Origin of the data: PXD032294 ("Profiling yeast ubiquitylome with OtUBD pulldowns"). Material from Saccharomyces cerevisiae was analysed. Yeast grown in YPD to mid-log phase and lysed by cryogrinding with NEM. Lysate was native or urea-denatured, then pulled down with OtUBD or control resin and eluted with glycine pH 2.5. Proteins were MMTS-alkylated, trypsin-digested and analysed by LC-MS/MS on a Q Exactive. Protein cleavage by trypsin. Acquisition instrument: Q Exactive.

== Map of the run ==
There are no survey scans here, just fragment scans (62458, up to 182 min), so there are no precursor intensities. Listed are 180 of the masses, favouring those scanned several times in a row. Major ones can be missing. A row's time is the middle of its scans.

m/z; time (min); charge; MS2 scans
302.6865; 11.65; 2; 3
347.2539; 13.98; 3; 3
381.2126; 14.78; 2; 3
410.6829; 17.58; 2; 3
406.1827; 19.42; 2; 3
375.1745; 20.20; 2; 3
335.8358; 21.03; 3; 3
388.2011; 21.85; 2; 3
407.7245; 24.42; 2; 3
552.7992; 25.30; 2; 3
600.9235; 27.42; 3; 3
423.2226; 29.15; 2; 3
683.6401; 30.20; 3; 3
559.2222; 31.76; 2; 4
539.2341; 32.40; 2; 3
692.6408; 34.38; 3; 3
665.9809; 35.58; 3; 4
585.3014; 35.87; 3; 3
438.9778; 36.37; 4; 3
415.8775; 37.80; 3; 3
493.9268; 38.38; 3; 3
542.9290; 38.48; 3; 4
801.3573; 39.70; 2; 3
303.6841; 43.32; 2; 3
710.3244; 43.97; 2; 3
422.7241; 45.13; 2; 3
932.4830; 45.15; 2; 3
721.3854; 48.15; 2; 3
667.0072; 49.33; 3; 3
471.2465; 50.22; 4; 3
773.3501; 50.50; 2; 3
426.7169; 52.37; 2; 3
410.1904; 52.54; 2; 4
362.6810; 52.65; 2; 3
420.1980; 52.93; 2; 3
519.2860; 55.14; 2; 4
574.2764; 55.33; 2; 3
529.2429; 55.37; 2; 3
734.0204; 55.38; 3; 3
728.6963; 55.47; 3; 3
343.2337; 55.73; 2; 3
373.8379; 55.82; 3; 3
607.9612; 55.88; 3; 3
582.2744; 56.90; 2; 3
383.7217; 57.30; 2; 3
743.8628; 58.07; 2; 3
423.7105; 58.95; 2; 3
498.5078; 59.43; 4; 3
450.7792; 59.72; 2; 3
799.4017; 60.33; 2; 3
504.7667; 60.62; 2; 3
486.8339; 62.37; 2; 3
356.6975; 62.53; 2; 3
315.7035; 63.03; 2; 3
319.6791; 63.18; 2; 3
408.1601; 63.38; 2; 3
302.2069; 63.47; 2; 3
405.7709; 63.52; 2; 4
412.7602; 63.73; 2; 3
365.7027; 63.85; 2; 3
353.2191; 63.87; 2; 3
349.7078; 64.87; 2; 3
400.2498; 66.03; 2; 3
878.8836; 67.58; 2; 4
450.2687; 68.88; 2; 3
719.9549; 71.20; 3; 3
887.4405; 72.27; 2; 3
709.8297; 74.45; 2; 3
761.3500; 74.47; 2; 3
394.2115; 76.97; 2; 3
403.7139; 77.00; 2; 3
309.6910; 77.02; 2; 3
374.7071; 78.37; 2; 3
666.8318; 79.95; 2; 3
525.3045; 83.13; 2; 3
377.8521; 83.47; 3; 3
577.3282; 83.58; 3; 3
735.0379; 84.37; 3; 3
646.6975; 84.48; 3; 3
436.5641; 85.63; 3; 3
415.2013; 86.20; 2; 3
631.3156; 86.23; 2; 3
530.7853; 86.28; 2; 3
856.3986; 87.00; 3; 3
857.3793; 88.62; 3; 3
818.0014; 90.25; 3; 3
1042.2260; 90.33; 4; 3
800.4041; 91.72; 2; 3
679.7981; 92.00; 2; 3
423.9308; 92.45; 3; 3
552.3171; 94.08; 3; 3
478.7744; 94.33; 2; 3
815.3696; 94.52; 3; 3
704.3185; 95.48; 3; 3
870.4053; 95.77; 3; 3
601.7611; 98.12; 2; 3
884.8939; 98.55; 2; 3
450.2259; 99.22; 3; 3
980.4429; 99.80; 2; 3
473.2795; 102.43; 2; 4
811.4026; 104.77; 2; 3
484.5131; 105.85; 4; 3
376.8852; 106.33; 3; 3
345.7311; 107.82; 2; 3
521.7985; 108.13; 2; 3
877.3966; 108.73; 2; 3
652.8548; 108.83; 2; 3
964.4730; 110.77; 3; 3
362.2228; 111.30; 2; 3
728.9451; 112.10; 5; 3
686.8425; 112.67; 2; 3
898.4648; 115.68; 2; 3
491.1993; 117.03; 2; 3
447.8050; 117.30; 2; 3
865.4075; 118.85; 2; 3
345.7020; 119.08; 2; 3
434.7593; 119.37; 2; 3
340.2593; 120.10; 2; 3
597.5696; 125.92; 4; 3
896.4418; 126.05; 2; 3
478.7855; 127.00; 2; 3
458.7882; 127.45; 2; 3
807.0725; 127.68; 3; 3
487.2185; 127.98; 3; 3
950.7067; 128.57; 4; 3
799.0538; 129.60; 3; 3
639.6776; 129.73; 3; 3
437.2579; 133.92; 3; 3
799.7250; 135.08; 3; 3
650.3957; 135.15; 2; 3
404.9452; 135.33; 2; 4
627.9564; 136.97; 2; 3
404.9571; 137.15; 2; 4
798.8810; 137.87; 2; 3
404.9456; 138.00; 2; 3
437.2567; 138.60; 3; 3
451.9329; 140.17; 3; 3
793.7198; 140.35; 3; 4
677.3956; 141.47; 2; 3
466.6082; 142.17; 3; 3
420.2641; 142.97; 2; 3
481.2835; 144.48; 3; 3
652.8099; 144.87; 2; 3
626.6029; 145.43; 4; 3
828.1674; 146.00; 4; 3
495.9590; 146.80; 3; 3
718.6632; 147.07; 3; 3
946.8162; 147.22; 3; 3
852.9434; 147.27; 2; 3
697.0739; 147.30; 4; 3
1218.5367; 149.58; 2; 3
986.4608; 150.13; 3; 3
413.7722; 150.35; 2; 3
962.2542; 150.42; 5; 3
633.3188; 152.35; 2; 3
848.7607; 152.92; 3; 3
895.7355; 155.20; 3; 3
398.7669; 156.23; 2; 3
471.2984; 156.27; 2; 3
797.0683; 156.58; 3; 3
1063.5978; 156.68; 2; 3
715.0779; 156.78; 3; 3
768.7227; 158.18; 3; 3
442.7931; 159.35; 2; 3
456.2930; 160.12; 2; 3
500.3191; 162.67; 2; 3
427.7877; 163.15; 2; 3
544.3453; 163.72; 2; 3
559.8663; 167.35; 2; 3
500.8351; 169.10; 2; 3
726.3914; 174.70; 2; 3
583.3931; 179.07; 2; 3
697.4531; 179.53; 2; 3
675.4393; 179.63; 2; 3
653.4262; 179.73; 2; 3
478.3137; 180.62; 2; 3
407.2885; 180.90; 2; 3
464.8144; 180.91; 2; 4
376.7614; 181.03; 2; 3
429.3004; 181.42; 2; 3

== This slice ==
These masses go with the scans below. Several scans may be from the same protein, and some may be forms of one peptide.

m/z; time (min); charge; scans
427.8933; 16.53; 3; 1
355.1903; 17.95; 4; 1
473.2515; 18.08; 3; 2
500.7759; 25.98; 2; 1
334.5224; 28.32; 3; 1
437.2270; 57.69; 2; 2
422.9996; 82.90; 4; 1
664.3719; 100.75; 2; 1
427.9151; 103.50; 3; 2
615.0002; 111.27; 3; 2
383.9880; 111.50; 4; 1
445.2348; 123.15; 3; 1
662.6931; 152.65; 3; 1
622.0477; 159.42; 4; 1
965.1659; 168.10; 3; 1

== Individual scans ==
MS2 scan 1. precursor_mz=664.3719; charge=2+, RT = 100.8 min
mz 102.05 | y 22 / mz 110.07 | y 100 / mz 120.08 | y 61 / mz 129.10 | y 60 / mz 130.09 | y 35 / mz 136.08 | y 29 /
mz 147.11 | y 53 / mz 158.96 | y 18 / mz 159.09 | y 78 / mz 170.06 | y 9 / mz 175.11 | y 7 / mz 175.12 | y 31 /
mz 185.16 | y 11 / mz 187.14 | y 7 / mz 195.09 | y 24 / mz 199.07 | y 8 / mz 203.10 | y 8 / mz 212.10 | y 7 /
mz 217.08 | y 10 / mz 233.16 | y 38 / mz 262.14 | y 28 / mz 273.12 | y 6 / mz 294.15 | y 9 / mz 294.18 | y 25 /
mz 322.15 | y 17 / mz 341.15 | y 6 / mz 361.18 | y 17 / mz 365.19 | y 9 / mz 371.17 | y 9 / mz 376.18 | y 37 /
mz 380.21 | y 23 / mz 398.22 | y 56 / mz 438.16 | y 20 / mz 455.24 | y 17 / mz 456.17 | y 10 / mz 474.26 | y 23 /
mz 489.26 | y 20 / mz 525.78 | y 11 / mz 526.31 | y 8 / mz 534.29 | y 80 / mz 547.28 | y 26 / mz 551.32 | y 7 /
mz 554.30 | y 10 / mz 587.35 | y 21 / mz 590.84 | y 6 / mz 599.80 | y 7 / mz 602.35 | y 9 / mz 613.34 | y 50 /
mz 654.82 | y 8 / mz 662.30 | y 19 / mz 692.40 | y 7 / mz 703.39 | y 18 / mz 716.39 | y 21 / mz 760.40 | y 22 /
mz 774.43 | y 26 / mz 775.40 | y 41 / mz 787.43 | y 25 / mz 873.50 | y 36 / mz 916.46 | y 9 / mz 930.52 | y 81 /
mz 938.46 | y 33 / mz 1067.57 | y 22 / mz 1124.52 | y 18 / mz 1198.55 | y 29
First choice: FIHGVATLLNDK
Confidence in the match: almost certain
Protein: Vacuolar transporter chaperone complex subunit 4 (VTC4, P47075)
Ion assignments:
| m/z | ion |
|---|---|
| 110.07 | Imm-H |
| 120.08 | Imm-F |
| 129.10 | y1-H2O |
| 130.09 | y1-NH3 |
| 147.11 | y1 |
| 195.09 | int. HG |
| 233.16 | a2 |
| 262.14 | y2 |
| 365.19 | int. HGVA |
| 376.18 | y3 |
| 380.21 | b3-H2O |
| 398.22 | b3 |
| 455.24 | b4 |
| 489.26 | y4 |
| 525.78 | y10-NH3^2 |
| 526.31 | a5 |
| 534.29 | y10^2 |
| 554.30 | b5 |
| 590.84 | y11^2 |
| 602.35 | y5 |
| 703.39 | y6 |
| 774.43 | y7 |
| 873.50 | y8 |
| 930.52 | y9 |
| 1067.57 | y10 |
Probable co-eluting peptide: WQSEAEDQTEAEIIADR, 3+, precursor 664.30. Ions: y1 175.12, y3 361.18, y4 474.26, y5 587.35, y6 716.39, y7 787.43

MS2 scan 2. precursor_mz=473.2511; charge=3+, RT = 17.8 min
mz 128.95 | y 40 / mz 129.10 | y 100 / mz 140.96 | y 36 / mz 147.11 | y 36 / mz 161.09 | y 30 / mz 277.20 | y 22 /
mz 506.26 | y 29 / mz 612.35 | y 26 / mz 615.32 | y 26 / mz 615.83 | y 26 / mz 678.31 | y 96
First choice: TSGRPIKGDSSAGGK
Confidence in the match: highly likely
Protein: Vacuolar transporter chaperone complex subunit 4 (VTC4, P47075)
Ion assignments:
| m/z | ion |
|---|---|
| 129.10 | y1-H2O |
| 147.11 | y1 |
| 161.09 | a2 |
| 506.26 | y6 |
| 612.35 | b6 |
| 678.31 | y8 |

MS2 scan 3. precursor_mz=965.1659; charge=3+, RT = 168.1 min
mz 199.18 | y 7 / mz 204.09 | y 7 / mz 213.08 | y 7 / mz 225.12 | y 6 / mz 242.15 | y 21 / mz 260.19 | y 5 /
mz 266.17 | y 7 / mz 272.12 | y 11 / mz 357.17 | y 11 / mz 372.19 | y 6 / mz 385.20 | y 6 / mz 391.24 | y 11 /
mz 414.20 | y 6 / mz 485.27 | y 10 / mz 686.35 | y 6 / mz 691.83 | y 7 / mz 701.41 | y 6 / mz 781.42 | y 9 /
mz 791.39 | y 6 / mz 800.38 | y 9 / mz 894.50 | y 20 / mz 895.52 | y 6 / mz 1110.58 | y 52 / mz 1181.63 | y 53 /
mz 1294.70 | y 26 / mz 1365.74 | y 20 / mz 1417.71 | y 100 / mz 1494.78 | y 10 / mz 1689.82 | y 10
First choice: EGKKPM(ox)NEIENLEALASEIQYVMLK
Confidence in the match: highly likely
Protein: Vacuolar transporter chaperone complex subunit 4 (VTC4, P47075)
Ion assignments:
| m/z | ion |
|---|---|
| 242.15 | int. IQ |
| 260.19 | y2 |
| 357.17 | int. NEI |
| 385.20 | int. EALA |
| 391.24 | y3 |
| 691.83 | b12-NH3^2 |
| 781.42 | y6 |
| 791.39 | b14-H2O^2 |
| 800.38 | b14^2 |
| 894.50 | y7 |
| 1110.58 | y9 |
| 1181.63 | y10 |
| 1294.70 | y11 |
| 1365.74 | y12 |
| 1494.78 | y13 |

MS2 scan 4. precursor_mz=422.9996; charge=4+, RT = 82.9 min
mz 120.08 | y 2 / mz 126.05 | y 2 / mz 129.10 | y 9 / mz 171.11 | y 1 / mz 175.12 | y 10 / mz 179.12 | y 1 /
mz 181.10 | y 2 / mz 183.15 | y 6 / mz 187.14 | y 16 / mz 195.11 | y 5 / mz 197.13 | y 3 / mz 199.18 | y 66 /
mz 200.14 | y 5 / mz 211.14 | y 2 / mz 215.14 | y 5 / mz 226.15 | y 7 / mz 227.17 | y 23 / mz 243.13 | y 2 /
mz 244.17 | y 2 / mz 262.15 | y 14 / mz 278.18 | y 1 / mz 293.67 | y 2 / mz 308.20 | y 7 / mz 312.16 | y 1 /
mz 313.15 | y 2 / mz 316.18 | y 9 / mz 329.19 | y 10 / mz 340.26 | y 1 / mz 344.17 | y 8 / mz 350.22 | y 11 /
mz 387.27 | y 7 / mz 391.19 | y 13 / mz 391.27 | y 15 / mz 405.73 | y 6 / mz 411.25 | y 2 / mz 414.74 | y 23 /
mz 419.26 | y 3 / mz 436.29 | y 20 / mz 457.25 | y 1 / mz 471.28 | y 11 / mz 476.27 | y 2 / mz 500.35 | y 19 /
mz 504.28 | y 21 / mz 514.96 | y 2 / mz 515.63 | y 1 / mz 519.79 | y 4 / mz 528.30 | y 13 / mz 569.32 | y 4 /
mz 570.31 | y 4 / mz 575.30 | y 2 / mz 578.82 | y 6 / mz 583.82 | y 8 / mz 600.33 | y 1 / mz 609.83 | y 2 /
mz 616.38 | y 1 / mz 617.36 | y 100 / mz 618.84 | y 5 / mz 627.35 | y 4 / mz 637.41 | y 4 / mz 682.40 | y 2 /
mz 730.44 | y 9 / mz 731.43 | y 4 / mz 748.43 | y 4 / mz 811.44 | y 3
First choice: KPPLPTNIEITRPGR
Confidence in the match: almost certain
Protein: Vacuolar transporter chaperone complex subunit 4 (VTC4, P47075)
Ion assignments:
| m/z | ion |
|---|---|
| 175.12 | y1 |
| 183.15 | int. PL-CO |
| 187.14 | int. IT-CO |
| 195.11 | int. PP |
| 197.13 | int. IT-H2O |
| 211.14 | int. PL |
| 215.14 | int. IT |
| 226.15 | b2 |
| 243.13 | int. IE |
| 293.67 | y5^2 |
| 308.20 | int. PPL |
| 312.16 | y3-NH3 |
| 313.15 | int. PTN |
| 329.19 | y3 |
| 350.22 | y6^2 |
| 405.73 | y7-H2O^2 |
| 414.74 | y7^2 |
| 419.26 | b4-NH3 |
| 436.29 | b4 |
| 471.28 | y8^2 |
| 519.79 | y9-NH3^2 |
| 528.30 | y9^2 |
| 569.32 | y5-NH3 |
| 570.31 | y10-NH3^2 |
| 578.82 | y10^2 |
| 616.38 | b6-H2O |
| 617.36 | b6-NH3 |
| 627.35 | y11^2 |
| 682.40 | y6-NH3 |
| 748.43 | b7 |
| 811.44 | y7-NH3 |

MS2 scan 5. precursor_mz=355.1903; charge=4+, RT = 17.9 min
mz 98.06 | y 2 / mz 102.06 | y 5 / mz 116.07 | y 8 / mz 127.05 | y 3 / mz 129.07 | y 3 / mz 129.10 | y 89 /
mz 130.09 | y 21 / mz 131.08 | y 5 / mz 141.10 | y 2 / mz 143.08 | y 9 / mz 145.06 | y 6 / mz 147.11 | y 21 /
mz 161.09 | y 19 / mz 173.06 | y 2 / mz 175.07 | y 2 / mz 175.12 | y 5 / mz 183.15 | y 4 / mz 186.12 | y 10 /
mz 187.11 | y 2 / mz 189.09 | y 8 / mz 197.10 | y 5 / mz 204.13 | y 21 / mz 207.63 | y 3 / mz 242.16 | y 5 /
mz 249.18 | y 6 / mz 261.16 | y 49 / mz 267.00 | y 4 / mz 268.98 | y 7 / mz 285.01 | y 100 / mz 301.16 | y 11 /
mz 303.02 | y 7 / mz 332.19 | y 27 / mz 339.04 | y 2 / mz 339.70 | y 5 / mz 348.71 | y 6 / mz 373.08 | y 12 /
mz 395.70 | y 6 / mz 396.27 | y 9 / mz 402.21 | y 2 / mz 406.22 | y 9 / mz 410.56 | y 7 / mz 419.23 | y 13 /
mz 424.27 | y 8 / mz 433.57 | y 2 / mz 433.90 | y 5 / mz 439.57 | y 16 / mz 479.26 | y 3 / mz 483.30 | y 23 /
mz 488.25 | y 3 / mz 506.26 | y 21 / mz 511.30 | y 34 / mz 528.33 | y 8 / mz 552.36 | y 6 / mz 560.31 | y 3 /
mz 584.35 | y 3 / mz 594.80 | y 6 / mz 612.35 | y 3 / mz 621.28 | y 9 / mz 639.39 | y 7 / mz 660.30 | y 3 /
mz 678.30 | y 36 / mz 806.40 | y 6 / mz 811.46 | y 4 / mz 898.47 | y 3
Same neutral mass as scan 2, in a different charge state and at about the same time. Recurring here: that scan's b6, y1, y6 and y8.
First choice: TSGRPIKGDSSAGGK
Confidence in the match: almost certain
Protein: Vacuolar transporter chaperone complex subunit 4 (VTC4, P47075)
Ion assignments:
| m/z | ion |
|---|---|
| 129.10 | y1-H2O |
| 130.09 | y1-NH3 |
| 131.08 | y3^2 |
| 147.11 | y1 |
| 161.09 | a2 |
| 186.12 | y2-H2O |
| 187.11 | y2-NH3 |
| 189.09 | b2 |
| 204.13 | y2 |
| 261.16 | y3 |
| 301.16 | int. SGR |
| 332.19 | y4 |
| 402.21 | b4 |
| 410.56 | y13^3 |
| 419.23 | y5 |
| 424.27 | int. GRPI |
| 439.57 | y14^3 |
| 488.25 | y6-H2O |
| 506.26 | y6 |
| 584.35 | a6 |
| 612.35 | b6 |
| 621.28 | y7 |
| 660.30 | y8-H2O |
| 678.30 | y8 |
| 806.40 | y9 |

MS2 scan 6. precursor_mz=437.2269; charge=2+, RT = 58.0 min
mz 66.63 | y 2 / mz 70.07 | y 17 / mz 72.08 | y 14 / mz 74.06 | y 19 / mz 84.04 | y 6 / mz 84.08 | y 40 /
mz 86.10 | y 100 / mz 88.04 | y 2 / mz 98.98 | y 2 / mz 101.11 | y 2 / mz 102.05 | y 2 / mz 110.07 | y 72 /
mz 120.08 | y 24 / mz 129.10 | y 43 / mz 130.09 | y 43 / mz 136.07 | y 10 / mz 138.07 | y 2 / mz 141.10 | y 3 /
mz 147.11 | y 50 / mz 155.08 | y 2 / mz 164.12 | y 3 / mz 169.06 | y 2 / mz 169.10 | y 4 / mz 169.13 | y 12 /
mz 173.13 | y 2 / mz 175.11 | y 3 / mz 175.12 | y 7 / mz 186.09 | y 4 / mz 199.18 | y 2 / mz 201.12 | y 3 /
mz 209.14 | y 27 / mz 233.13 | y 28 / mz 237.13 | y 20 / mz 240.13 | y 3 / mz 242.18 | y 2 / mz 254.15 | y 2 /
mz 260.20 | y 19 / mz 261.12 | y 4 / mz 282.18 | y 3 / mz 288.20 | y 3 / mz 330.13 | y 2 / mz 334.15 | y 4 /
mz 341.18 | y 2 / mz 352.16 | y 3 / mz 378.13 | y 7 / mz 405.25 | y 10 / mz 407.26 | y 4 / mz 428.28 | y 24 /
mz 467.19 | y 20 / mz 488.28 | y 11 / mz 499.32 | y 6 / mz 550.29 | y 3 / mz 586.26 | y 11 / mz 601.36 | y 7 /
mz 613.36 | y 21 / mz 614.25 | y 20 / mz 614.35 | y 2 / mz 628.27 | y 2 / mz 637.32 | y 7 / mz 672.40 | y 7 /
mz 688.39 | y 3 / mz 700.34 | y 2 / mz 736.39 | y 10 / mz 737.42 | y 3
First choice: HVN(deam)DFLK
Confidence in the match: almost certain
Protein: Vacuolar transporter chaperone complex subunit 4 (VTC4, P47075)
Ion assignments:
| m/z | ion |
|---|---|
| 72.08 | Imm-V |
| 84.08 | Imm-K-NH3 |
| 86.10 | Imm-L/I |
| 88.04 | Imm-D |
| 101.11 | Imm-K |
| 110.07 | Imm-H |
| 120.08 | Imm-F |
| 129.10 | y1-H2O |
| 130.09 | y1-NH3 |
| 147.11 | y1 |
| 209.14 | a2 |
| 237.13 | b2 |
| 242.18 | y2-H2O |
| 260.20 | y2 |
| 330.13 | int. VN(deam)D |
| 334.15 | b3-H2O |
| 352.16 | b3 |
| 378.13 | int. N(deam)DF |
| 407.26 | y3 |
| 467.19 | b4 |
| 586.26 | a5 |
| 614.25 | b5 |
| 637.32 | y5 |

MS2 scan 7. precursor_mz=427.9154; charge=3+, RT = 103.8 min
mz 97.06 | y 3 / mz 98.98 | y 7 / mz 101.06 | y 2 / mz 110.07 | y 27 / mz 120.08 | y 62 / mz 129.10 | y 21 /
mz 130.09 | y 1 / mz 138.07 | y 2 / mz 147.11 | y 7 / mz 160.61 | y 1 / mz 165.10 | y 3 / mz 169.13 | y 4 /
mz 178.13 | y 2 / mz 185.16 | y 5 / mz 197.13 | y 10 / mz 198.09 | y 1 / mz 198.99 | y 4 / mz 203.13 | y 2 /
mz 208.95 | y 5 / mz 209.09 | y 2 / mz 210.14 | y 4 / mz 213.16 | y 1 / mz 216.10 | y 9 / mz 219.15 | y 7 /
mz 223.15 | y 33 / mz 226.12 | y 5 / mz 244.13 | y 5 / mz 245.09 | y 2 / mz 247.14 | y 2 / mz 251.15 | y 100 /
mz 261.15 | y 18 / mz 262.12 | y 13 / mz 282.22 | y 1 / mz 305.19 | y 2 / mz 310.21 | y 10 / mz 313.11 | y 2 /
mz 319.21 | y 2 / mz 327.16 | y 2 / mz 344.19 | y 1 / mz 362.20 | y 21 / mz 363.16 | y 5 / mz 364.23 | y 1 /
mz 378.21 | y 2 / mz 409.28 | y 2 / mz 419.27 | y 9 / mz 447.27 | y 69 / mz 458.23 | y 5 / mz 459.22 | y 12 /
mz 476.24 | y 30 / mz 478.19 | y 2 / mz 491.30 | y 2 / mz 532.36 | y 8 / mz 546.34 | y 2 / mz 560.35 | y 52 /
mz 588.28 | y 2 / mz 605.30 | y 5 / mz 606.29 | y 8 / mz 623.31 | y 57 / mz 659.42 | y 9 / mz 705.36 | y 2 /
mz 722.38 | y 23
First choice: HLPVLVFNTNK
Confidence in the match: almost certain
Protein: Vacuolar transporter chaperone complex subunit 4 (VTC4, P47075)
Ion assignments:
| m/z | ion |
|---|---|
| 110.07 | Imm-H |
| 120.08 | Imm-F |
| 129.10 | y1-H2O |
| 130.09 | y1-NH3 |
| 147.11 | y1 |
| 169.13 | int. PV-CO |
| 185.16 | int. VL-CO |
| 197.13 | int. PV |
| 198.09 | int. NT-H2O |
| 213.16 | int. VL |
| 216.10 | int. NT |
| 219.15 | int. VF-CO |
| 223.15 | a2 |
| 244.13 | y2-NH3 |
| 247.14 | int. VF |
| 251.15 | b2 |
| 261.15 | y2 |
| 262.12 | int. FN |
| 310.21 | int. LPV |
| 344.19 | y3-H2O |
| 362.20 | y3 |
| 363.16 | int. FNT |
| 409.28 | int. PVLV |
| 419.27 | a4 |
| 447.27 | b4 |
| 458.23 | y4-H2O |
| 459.22 | y4-NH3 |
| 476.24 | y4 |
| 532.36 | a5 |
| 560.35 | b5 |
| 605.30 | y5-H2O |
| 606.29 | y5-NH3 |
| 623.31 | y5 |
| 659.42 | b6 |
| 705.36 | y6-NH3 |
| 722.38 | y6 |

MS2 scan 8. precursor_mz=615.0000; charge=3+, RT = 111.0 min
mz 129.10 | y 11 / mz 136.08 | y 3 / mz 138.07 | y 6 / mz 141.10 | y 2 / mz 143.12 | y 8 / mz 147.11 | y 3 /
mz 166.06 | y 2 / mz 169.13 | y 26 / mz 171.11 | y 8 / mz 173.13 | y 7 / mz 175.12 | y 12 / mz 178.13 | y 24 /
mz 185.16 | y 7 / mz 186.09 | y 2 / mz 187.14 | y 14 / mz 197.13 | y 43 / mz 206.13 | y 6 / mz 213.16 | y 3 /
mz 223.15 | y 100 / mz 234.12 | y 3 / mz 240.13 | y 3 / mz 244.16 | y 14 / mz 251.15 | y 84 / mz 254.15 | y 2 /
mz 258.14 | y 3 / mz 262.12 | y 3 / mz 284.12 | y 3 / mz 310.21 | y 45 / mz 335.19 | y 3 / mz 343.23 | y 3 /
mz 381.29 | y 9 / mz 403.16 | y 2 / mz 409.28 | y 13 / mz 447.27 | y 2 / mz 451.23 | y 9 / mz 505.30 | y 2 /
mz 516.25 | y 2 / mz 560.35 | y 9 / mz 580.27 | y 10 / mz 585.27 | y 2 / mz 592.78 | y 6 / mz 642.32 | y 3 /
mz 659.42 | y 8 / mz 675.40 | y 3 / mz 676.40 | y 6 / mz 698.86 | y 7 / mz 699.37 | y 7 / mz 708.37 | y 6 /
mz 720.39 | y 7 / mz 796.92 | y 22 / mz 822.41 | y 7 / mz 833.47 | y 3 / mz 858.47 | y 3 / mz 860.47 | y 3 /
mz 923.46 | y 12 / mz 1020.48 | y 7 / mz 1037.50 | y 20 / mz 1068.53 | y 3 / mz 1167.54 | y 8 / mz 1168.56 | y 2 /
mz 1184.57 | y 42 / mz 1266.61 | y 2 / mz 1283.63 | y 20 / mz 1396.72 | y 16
Relative to scan 7, the neutral mass is about 561.25 Da heavier. Shared peaks include that scan's b2, b4, b5 and b6. Moved by the same mass: scan 7's y1 to 708.37 (y5 here), y2 to 822.41 (y6 here), y3 to 923.46 (y7 here), y4 to 1037.50 (y8 here), y5 to 1184.57 (y9 here).
First choice: HLPVLVFNTNKEFER
Confidence in the match: almost certain
Protein: Vacuolar transporter chaperone complex subunit 4 (VTC4, P47075)
Ion assignments:
| m/z | ion |
|---|---|
| 169.13 | int. PV-CO |
| 175.12 | y1 |
| 185.16 | int. VL-CO |
| 197.13 | int. PV |
| 213.16 | int. VL |
| 223.15 | a2 |
| 234.12 | int. FN-CO |
| 240.13 | int. KE-H2O |
| 251.15 | b2 |
| 258.14 | int. KE |
| 262.12 | int. FN |
| 310.21 | int. LPV |
| 409.28 | int. PVLV |
| 447.27 | b4 |
| 451.23 | y3 |
| 560.35 | b5 |
| 580.27 | y4 |
| 592.78 | y9^2 |
| 642.32 | y10^2 |
| 659.42 | b6 |
| 698.86 | y11^2 |
| 699.37 | y11^2 M+1 |
| 708.37 | y5 |
| 796.92 | y13^2 |
| 822.41 | y6 |
| 923.46 | y7 |
| 1020.48 | y8-NH3 |
| 1037.50 | y8 |
| 1167.54 | y9-NH3 |
| 1184.57 | y9 |
| 1266.61 | y10-NH3 |
| 1283.63 | y10 |
| 1396.72 | y11 |

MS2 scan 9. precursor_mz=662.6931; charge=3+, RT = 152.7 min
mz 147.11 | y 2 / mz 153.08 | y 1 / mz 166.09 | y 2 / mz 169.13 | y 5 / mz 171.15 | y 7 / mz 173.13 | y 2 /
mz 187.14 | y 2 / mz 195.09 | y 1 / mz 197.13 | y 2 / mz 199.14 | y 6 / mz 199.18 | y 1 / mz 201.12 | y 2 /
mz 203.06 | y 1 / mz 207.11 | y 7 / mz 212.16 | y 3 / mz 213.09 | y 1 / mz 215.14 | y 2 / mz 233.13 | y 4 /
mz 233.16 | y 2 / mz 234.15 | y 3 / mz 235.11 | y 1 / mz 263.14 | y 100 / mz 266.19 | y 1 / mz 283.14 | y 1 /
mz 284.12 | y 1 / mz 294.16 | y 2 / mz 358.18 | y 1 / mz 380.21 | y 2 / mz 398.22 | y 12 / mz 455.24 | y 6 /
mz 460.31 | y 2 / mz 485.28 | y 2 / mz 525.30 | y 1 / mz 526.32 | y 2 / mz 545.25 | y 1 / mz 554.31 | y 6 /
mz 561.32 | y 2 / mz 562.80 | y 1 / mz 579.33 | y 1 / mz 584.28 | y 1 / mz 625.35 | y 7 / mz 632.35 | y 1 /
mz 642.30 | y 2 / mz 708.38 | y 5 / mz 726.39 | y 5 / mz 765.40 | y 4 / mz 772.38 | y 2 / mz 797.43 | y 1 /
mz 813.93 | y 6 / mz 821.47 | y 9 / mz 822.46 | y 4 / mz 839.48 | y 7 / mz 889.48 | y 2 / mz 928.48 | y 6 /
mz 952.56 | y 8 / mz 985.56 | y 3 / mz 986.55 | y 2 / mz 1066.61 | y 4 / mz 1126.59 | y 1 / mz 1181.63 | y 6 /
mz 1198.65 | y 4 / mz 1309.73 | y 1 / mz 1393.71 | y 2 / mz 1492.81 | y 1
Relative to scan 1, the neutral mass is about 658.33 Da heavier. Shared peaks include scan 1's b3, b4 and b5.
First choice: FIHGVATLLNDKVDSIPF
Confidence in the match: almost certain
Protein: Vacuolar transporter chaperone complex subunit 4 (VTC4, P47075)
Ion assignments:
| m/z | ion |
|---|---|
| 166.09 | y1 |
| 173.13 | int. SI-CO |
| 187.14 | int. TL-CO |
| 195.09 | int. HG |
| 197.13 | int. TL-H2O |
| 201.12 | int. SI |
| 203.06 | int. DS |
| 215.14 | int. TL |
| 233.16 | a2 |
| 263.14 | y2 |
| 294.16 | int. HGV |
| 380.21 | b3-H2O |
| 398.22 | b3 |
| 455.24 | b4 |
| 525.30 | b10-NH3^2 |
| 526.32 | a5 |
| 554.31 | b5 |
| 625.35 | b6 |
| 708.38 | b7-H2O |
| 726.39 | b7 |
| 821.47 | b8-H2O |
| 839.48 | b8 |
| 952.56 | b9 |
| 1066.61 | b10 |
| 1181.63 | b11 |
| 1309.73 | b12 |

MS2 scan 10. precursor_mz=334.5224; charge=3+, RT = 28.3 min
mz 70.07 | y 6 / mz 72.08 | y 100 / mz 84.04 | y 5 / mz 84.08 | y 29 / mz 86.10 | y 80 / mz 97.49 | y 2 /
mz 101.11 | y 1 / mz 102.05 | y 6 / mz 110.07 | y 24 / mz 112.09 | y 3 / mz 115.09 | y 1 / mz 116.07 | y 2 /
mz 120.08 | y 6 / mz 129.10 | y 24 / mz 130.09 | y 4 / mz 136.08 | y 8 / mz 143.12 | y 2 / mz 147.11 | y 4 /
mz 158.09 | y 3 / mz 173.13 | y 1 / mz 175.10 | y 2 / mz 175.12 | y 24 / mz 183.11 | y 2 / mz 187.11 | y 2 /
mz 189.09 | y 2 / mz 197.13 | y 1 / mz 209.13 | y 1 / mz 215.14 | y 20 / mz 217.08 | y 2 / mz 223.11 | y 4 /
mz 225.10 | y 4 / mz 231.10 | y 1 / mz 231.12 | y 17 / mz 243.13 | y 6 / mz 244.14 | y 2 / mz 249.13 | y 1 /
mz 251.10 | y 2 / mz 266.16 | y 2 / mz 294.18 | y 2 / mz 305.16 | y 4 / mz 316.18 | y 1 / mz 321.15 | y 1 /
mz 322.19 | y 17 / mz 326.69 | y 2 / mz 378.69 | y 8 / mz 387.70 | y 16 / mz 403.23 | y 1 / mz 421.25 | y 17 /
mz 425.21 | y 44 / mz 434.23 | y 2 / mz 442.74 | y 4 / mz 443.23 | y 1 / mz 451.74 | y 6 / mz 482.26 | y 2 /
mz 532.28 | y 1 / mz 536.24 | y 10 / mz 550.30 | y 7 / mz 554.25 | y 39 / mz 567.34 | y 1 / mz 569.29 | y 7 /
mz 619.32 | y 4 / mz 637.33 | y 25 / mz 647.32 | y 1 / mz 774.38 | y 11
First choice: VKHSEVFR
Confidence in the match: almost certain
Protein: Vacuolar transporter chaperone complex subunit 4 (VTC4, P47075)
Ion assignments:
| m/z | ion |
|---|---|
| 72.08 | Imm-V |
| 84.04 | Imm-E-H2O |
| 84.08 | Imm-K-NH3 |
| 101.11 | Imm-K |
| 102.05 | Imm-E |
| 110.07 | Imm-H |
| 112.09 | Imm-R-NH3 |
| 120.08 | Imm-F |
| 158.09 | y1-NH3 |
| 175.12 | y1 |
| 189.09 | int. SE-CO |
| 217.08 | int. SE |
| 225.10 | int. HS |
| 266.16 | int. KH |
| 305.16 | y2-NH3 |
| 322.19 | y2 |
| 378.69 | y6-H2O^2 |
| 387.70 | y6^2 |
| 421.25 | y3 |
| 442.74 | y7-H2O^2 |
| 443.23 | y7-NH3^2 |
| 451.74 | y7^2 |
| 532.28 | y4-H2O |
| 550.30 | y4 |
| 619.32 | y5-H2O |
| 637.33 | y5 |
| 774.38 | y6 |

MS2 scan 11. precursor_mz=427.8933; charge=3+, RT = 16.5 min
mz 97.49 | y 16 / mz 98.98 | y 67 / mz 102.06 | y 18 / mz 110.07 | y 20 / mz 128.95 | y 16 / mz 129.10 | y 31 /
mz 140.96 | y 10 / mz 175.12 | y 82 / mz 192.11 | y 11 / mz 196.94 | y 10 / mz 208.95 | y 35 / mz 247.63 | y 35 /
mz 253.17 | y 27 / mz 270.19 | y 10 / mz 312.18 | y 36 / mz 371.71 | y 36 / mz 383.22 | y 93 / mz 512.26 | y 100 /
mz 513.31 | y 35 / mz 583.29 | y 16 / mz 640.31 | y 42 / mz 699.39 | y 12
First choice: LRKDEGAEAHR
Confidence in the match: almost certain
Protein: Vacuolar transporter chaperone complex subunit 4 (VTC4, P47075)
Ion assignments:
| m/z | ion |
|---|---|
| 102.06 | Imm-E |
| 110.07 | Imm-H |
| 175.12 | y1 |
| 192.11 | y3^2 |
| 247.63 | y4-H2O^2 |
| 253.17 | b2-NH3 |
| 270.19 | b2 |
| 312.18 | y2 |
| 383.22 | y3 |
| 512.26 | y4 |
| 513.31 | b4 |
| 583.29 | y5 |
| 640.31 | y6 |

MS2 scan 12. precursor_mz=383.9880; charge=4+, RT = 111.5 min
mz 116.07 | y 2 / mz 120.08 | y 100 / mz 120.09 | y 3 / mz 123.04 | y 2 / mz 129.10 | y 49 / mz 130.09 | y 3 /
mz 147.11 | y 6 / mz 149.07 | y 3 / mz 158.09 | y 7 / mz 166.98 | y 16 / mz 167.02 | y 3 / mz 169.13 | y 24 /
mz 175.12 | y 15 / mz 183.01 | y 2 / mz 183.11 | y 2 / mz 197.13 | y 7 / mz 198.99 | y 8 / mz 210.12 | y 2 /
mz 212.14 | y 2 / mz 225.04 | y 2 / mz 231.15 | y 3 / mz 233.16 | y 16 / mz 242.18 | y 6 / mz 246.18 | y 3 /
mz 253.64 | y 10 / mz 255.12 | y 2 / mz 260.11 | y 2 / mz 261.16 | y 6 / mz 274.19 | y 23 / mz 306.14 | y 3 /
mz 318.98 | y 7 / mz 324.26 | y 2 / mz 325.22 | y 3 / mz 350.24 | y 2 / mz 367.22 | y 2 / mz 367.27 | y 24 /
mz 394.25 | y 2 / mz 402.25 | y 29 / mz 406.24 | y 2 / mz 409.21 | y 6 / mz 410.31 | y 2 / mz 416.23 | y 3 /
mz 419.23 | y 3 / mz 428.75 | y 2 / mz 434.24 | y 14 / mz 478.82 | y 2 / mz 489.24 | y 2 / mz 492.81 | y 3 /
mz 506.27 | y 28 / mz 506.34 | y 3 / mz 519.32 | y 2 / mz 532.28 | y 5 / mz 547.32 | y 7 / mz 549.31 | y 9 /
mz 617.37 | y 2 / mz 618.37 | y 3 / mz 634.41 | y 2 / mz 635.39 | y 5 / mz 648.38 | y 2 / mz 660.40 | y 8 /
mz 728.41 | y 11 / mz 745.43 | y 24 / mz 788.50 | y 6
First choice: KTGFILKPVFQVR
Confidence in the match: almost certain
Protein: Vacuolar transporter chaperone complex subunit 4 (VTC4, P47075)
Ion assignments:
| m/z | ion |
|---|---|
| 120.08 | Imm-F |
| 158.09 | y1-NH3 |
| 169.13 | int. PV-CO |
| 175.12 | y1 |
| 197.13 | int. PV |
| 212.14 | b2-H2O |
| 233.16 | int. FI-CO |
| 242.18 | int. LK |
| 261.16 | int. FI |
| 274.19 | y2 |
| 306.14 | int. TGF |
| 325.22 | int. KPV |
| 402.25 | y3 |
| 406.24 | a4 |
| 416.23 | b4-H2O |
| 419.23 | int. TGFI |
| 428.75 | y7-NH3^2 |
| 434.24 | b4 |
| 492.81 | b9^2 |
| 532.28 | y4-NH3 |
| 547.32 | b5 |
| 549.31 | y4 |
| 648.38 | y5 |
| 660.40 | b6 |
| 728.41 | y6-NH3 |
| 745.43 | y6 |
| 788.50 | b7 |

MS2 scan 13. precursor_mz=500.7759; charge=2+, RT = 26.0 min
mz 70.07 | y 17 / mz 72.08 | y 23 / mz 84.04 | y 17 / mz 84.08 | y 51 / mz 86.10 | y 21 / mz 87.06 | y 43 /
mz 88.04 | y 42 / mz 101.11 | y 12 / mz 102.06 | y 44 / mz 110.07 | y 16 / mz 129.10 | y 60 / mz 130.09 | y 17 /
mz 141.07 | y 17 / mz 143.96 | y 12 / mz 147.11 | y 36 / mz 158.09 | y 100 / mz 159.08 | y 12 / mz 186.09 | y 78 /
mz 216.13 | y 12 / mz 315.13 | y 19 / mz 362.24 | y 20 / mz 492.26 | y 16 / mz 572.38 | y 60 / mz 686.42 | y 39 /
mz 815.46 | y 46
First choice: NAENPISKK
Confidence in the match: almost certain
Protein: Vacuolar transporter chaperone complex subunit 4 (VTC4, P47075)
Ion assignments:
| m/z | ion |
|---|---|
| 70.07 | Imm-P |
| 84.04 | Imm-E-H2O |
| 84.08 | Imm-K-NH3 |
| 86.10 | Imm-L/I |
| 87.06 | a1 |
| 101.11 | Imm-K |
| 102.06 | Imm-E |
| 129.10 | y1-H2O |
| 130.09 | y1-NH3 |
| 147.11 | y1 |
| 158.09 | a2 |
| 186.09 | b2 |
| 216.13 | int. SK |
| 315.13 | b3 |
| 362.24 | y3 |
| 492.26 | precursor-NH3^2 |
| 572.38 | y5 |
| 686.42 | y6 |
| 815.46 | y7 |

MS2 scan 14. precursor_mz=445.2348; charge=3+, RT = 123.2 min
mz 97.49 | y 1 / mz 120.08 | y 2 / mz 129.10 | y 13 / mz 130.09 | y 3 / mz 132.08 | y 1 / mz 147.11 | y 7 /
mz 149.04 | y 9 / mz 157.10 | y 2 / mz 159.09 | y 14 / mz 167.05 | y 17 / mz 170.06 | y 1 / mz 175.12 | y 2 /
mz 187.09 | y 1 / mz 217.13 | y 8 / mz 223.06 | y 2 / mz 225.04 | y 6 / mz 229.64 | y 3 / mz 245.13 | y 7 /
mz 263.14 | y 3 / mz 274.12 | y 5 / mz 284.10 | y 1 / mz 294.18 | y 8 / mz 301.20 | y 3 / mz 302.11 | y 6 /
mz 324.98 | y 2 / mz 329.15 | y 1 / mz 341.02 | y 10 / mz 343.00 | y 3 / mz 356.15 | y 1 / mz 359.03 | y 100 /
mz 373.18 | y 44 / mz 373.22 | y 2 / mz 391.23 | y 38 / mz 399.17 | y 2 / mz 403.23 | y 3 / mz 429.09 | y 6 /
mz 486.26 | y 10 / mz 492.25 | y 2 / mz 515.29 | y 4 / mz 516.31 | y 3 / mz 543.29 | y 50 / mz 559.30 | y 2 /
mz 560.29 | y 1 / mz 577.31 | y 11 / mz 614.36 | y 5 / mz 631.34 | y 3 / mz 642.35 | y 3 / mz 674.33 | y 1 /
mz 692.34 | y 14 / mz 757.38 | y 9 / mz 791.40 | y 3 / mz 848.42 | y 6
First choice: RTDIGVDWPFK
Confidence in the match: almost certain
Protein: Vacuolar transporter chaperone complex subunit 4 (VTC4, P47075)
Ion assignments:
| m/z | ion |
|---|---|
| 120.08 | Imm-F |
| 129.10 | y1-H2O |
| 130.09 | y1-NH3 |
| 147.11 | y1 |
| 157.10 | int. GV |
| 159.09 | Imm-W |
| 217.13 | int. PF-CO |
| 245.13 | int. PF |
| 263.14 | b5-H2O^2 |
| 274.12 | int. DW-CO |
| 294.18 | y2 |
| 302.11 | int. DW |
| 356.15 | b3-NH3 |
| 373.18 | b3 |
| 373.22 | y3-H2O |
| 391.23 | y3 |
| 399.17 | int. DWP |
| 486.26 | b4 |
| 515.29 | a5 |
| 543.29 | b5 |
| 559.30 | y4-H2O |
| 577.31 | y4 |
| 614.36 | a6 |
| 642.35 | b6 |
| 674.33 | y5-H2O |
| 692.34 | y5 |
| 757.38 | b7 |
| 791.40 | y6 |
| 848.42 | y7 |

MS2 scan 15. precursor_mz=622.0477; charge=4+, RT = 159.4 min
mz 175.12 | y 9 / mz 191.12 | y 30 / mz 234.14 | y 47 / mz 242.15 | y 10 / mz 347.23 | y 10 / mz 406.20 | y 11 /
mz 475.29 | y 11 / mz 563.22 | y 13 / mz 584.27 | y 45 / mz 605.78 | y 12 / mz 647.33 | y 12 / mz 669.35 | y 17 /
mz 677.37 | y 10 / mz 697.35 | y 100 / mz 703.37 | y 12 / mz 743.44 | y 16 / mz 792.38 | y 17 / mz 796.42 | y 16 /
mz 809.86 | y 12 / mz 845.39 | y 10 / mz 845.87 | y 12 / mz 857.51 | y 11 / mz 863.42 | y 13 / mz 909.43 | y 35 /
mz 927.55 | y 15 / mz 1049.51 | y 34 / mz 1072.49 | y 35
First choice: KYYEIVAFFDHYFN(deam)GDQISK
Confidence in the match: highly likely
Protein: Vacuolar transporter chaperone complex subunit 4 (VTC4, P47075)
Ion assignments:
| m/z | ion |
|---|---|
| 234.14 | y2 |
| 242.15 | int. QI |
| 347.23 | y3 |
| 406.20 | int. YEI |
| 475.29 | y4 |
| 563.22 | int. FDHY |
| 584.27 | b4 |
| 647.33 | y6 |
| 669.35 | a5 |
| 697.35 | b5 |
| 796.42 | b6 |
| 809.86 | y13^2 |
| 909.43 | y8 |
| 1072.49 | y9 |

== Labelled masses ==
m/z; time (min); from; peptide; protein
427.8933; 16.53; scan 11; LRKDEGAEAHR; VTC4
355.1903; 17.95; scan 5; TSGRPIKGDSSAGGK; VTC4
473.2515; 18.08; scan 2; TSGRPIKGDSSAGGK; VTC4
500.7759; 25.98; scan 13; NAENPISKK; VTC4
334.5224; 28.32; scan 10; VKHSEVFR; VTC4
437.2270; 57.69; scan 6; HVN(deam)DFLK; VTC4
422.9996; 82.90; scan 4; KPPLPTNIEITRPGR; VTC4
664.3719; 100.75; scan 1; FIHGVATLLNDK; VTC4
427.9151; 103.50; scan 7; HLPVLVFNTNK; VTC4
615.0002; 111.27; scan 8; HLPVLVFNTNKEFER; VTC4
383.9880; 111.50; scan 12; KTGFILKPVFQVR; VTC4
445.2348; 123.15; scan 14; RTDIGVDWPFK; VTC4
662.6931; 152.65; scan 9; FIHGVATLLNDKVDSIPF; VTC4
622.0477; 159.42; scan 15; KYYEIVAFFDHYFN(deam)GDQISK; VTC4
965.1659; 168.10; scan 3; EGKKPM(ox)NEIENLEALASEIQYVMLK; VTC4

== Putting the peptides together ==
- Scans 1, 2, 3, 4, 5, 6, 7, 8, 9, 10, 11, 12, 13, 14 and 15: 14 peptides of Vacuolar transporter chaperone complex subunit 4 (VTC4, P47075). These scans cover residues 65-72, 137-149, 176-190, 218-232, 254-264, 303-309, 324-348, 400-410, 459-476, 487-501 and 567-594 of its 721 residues.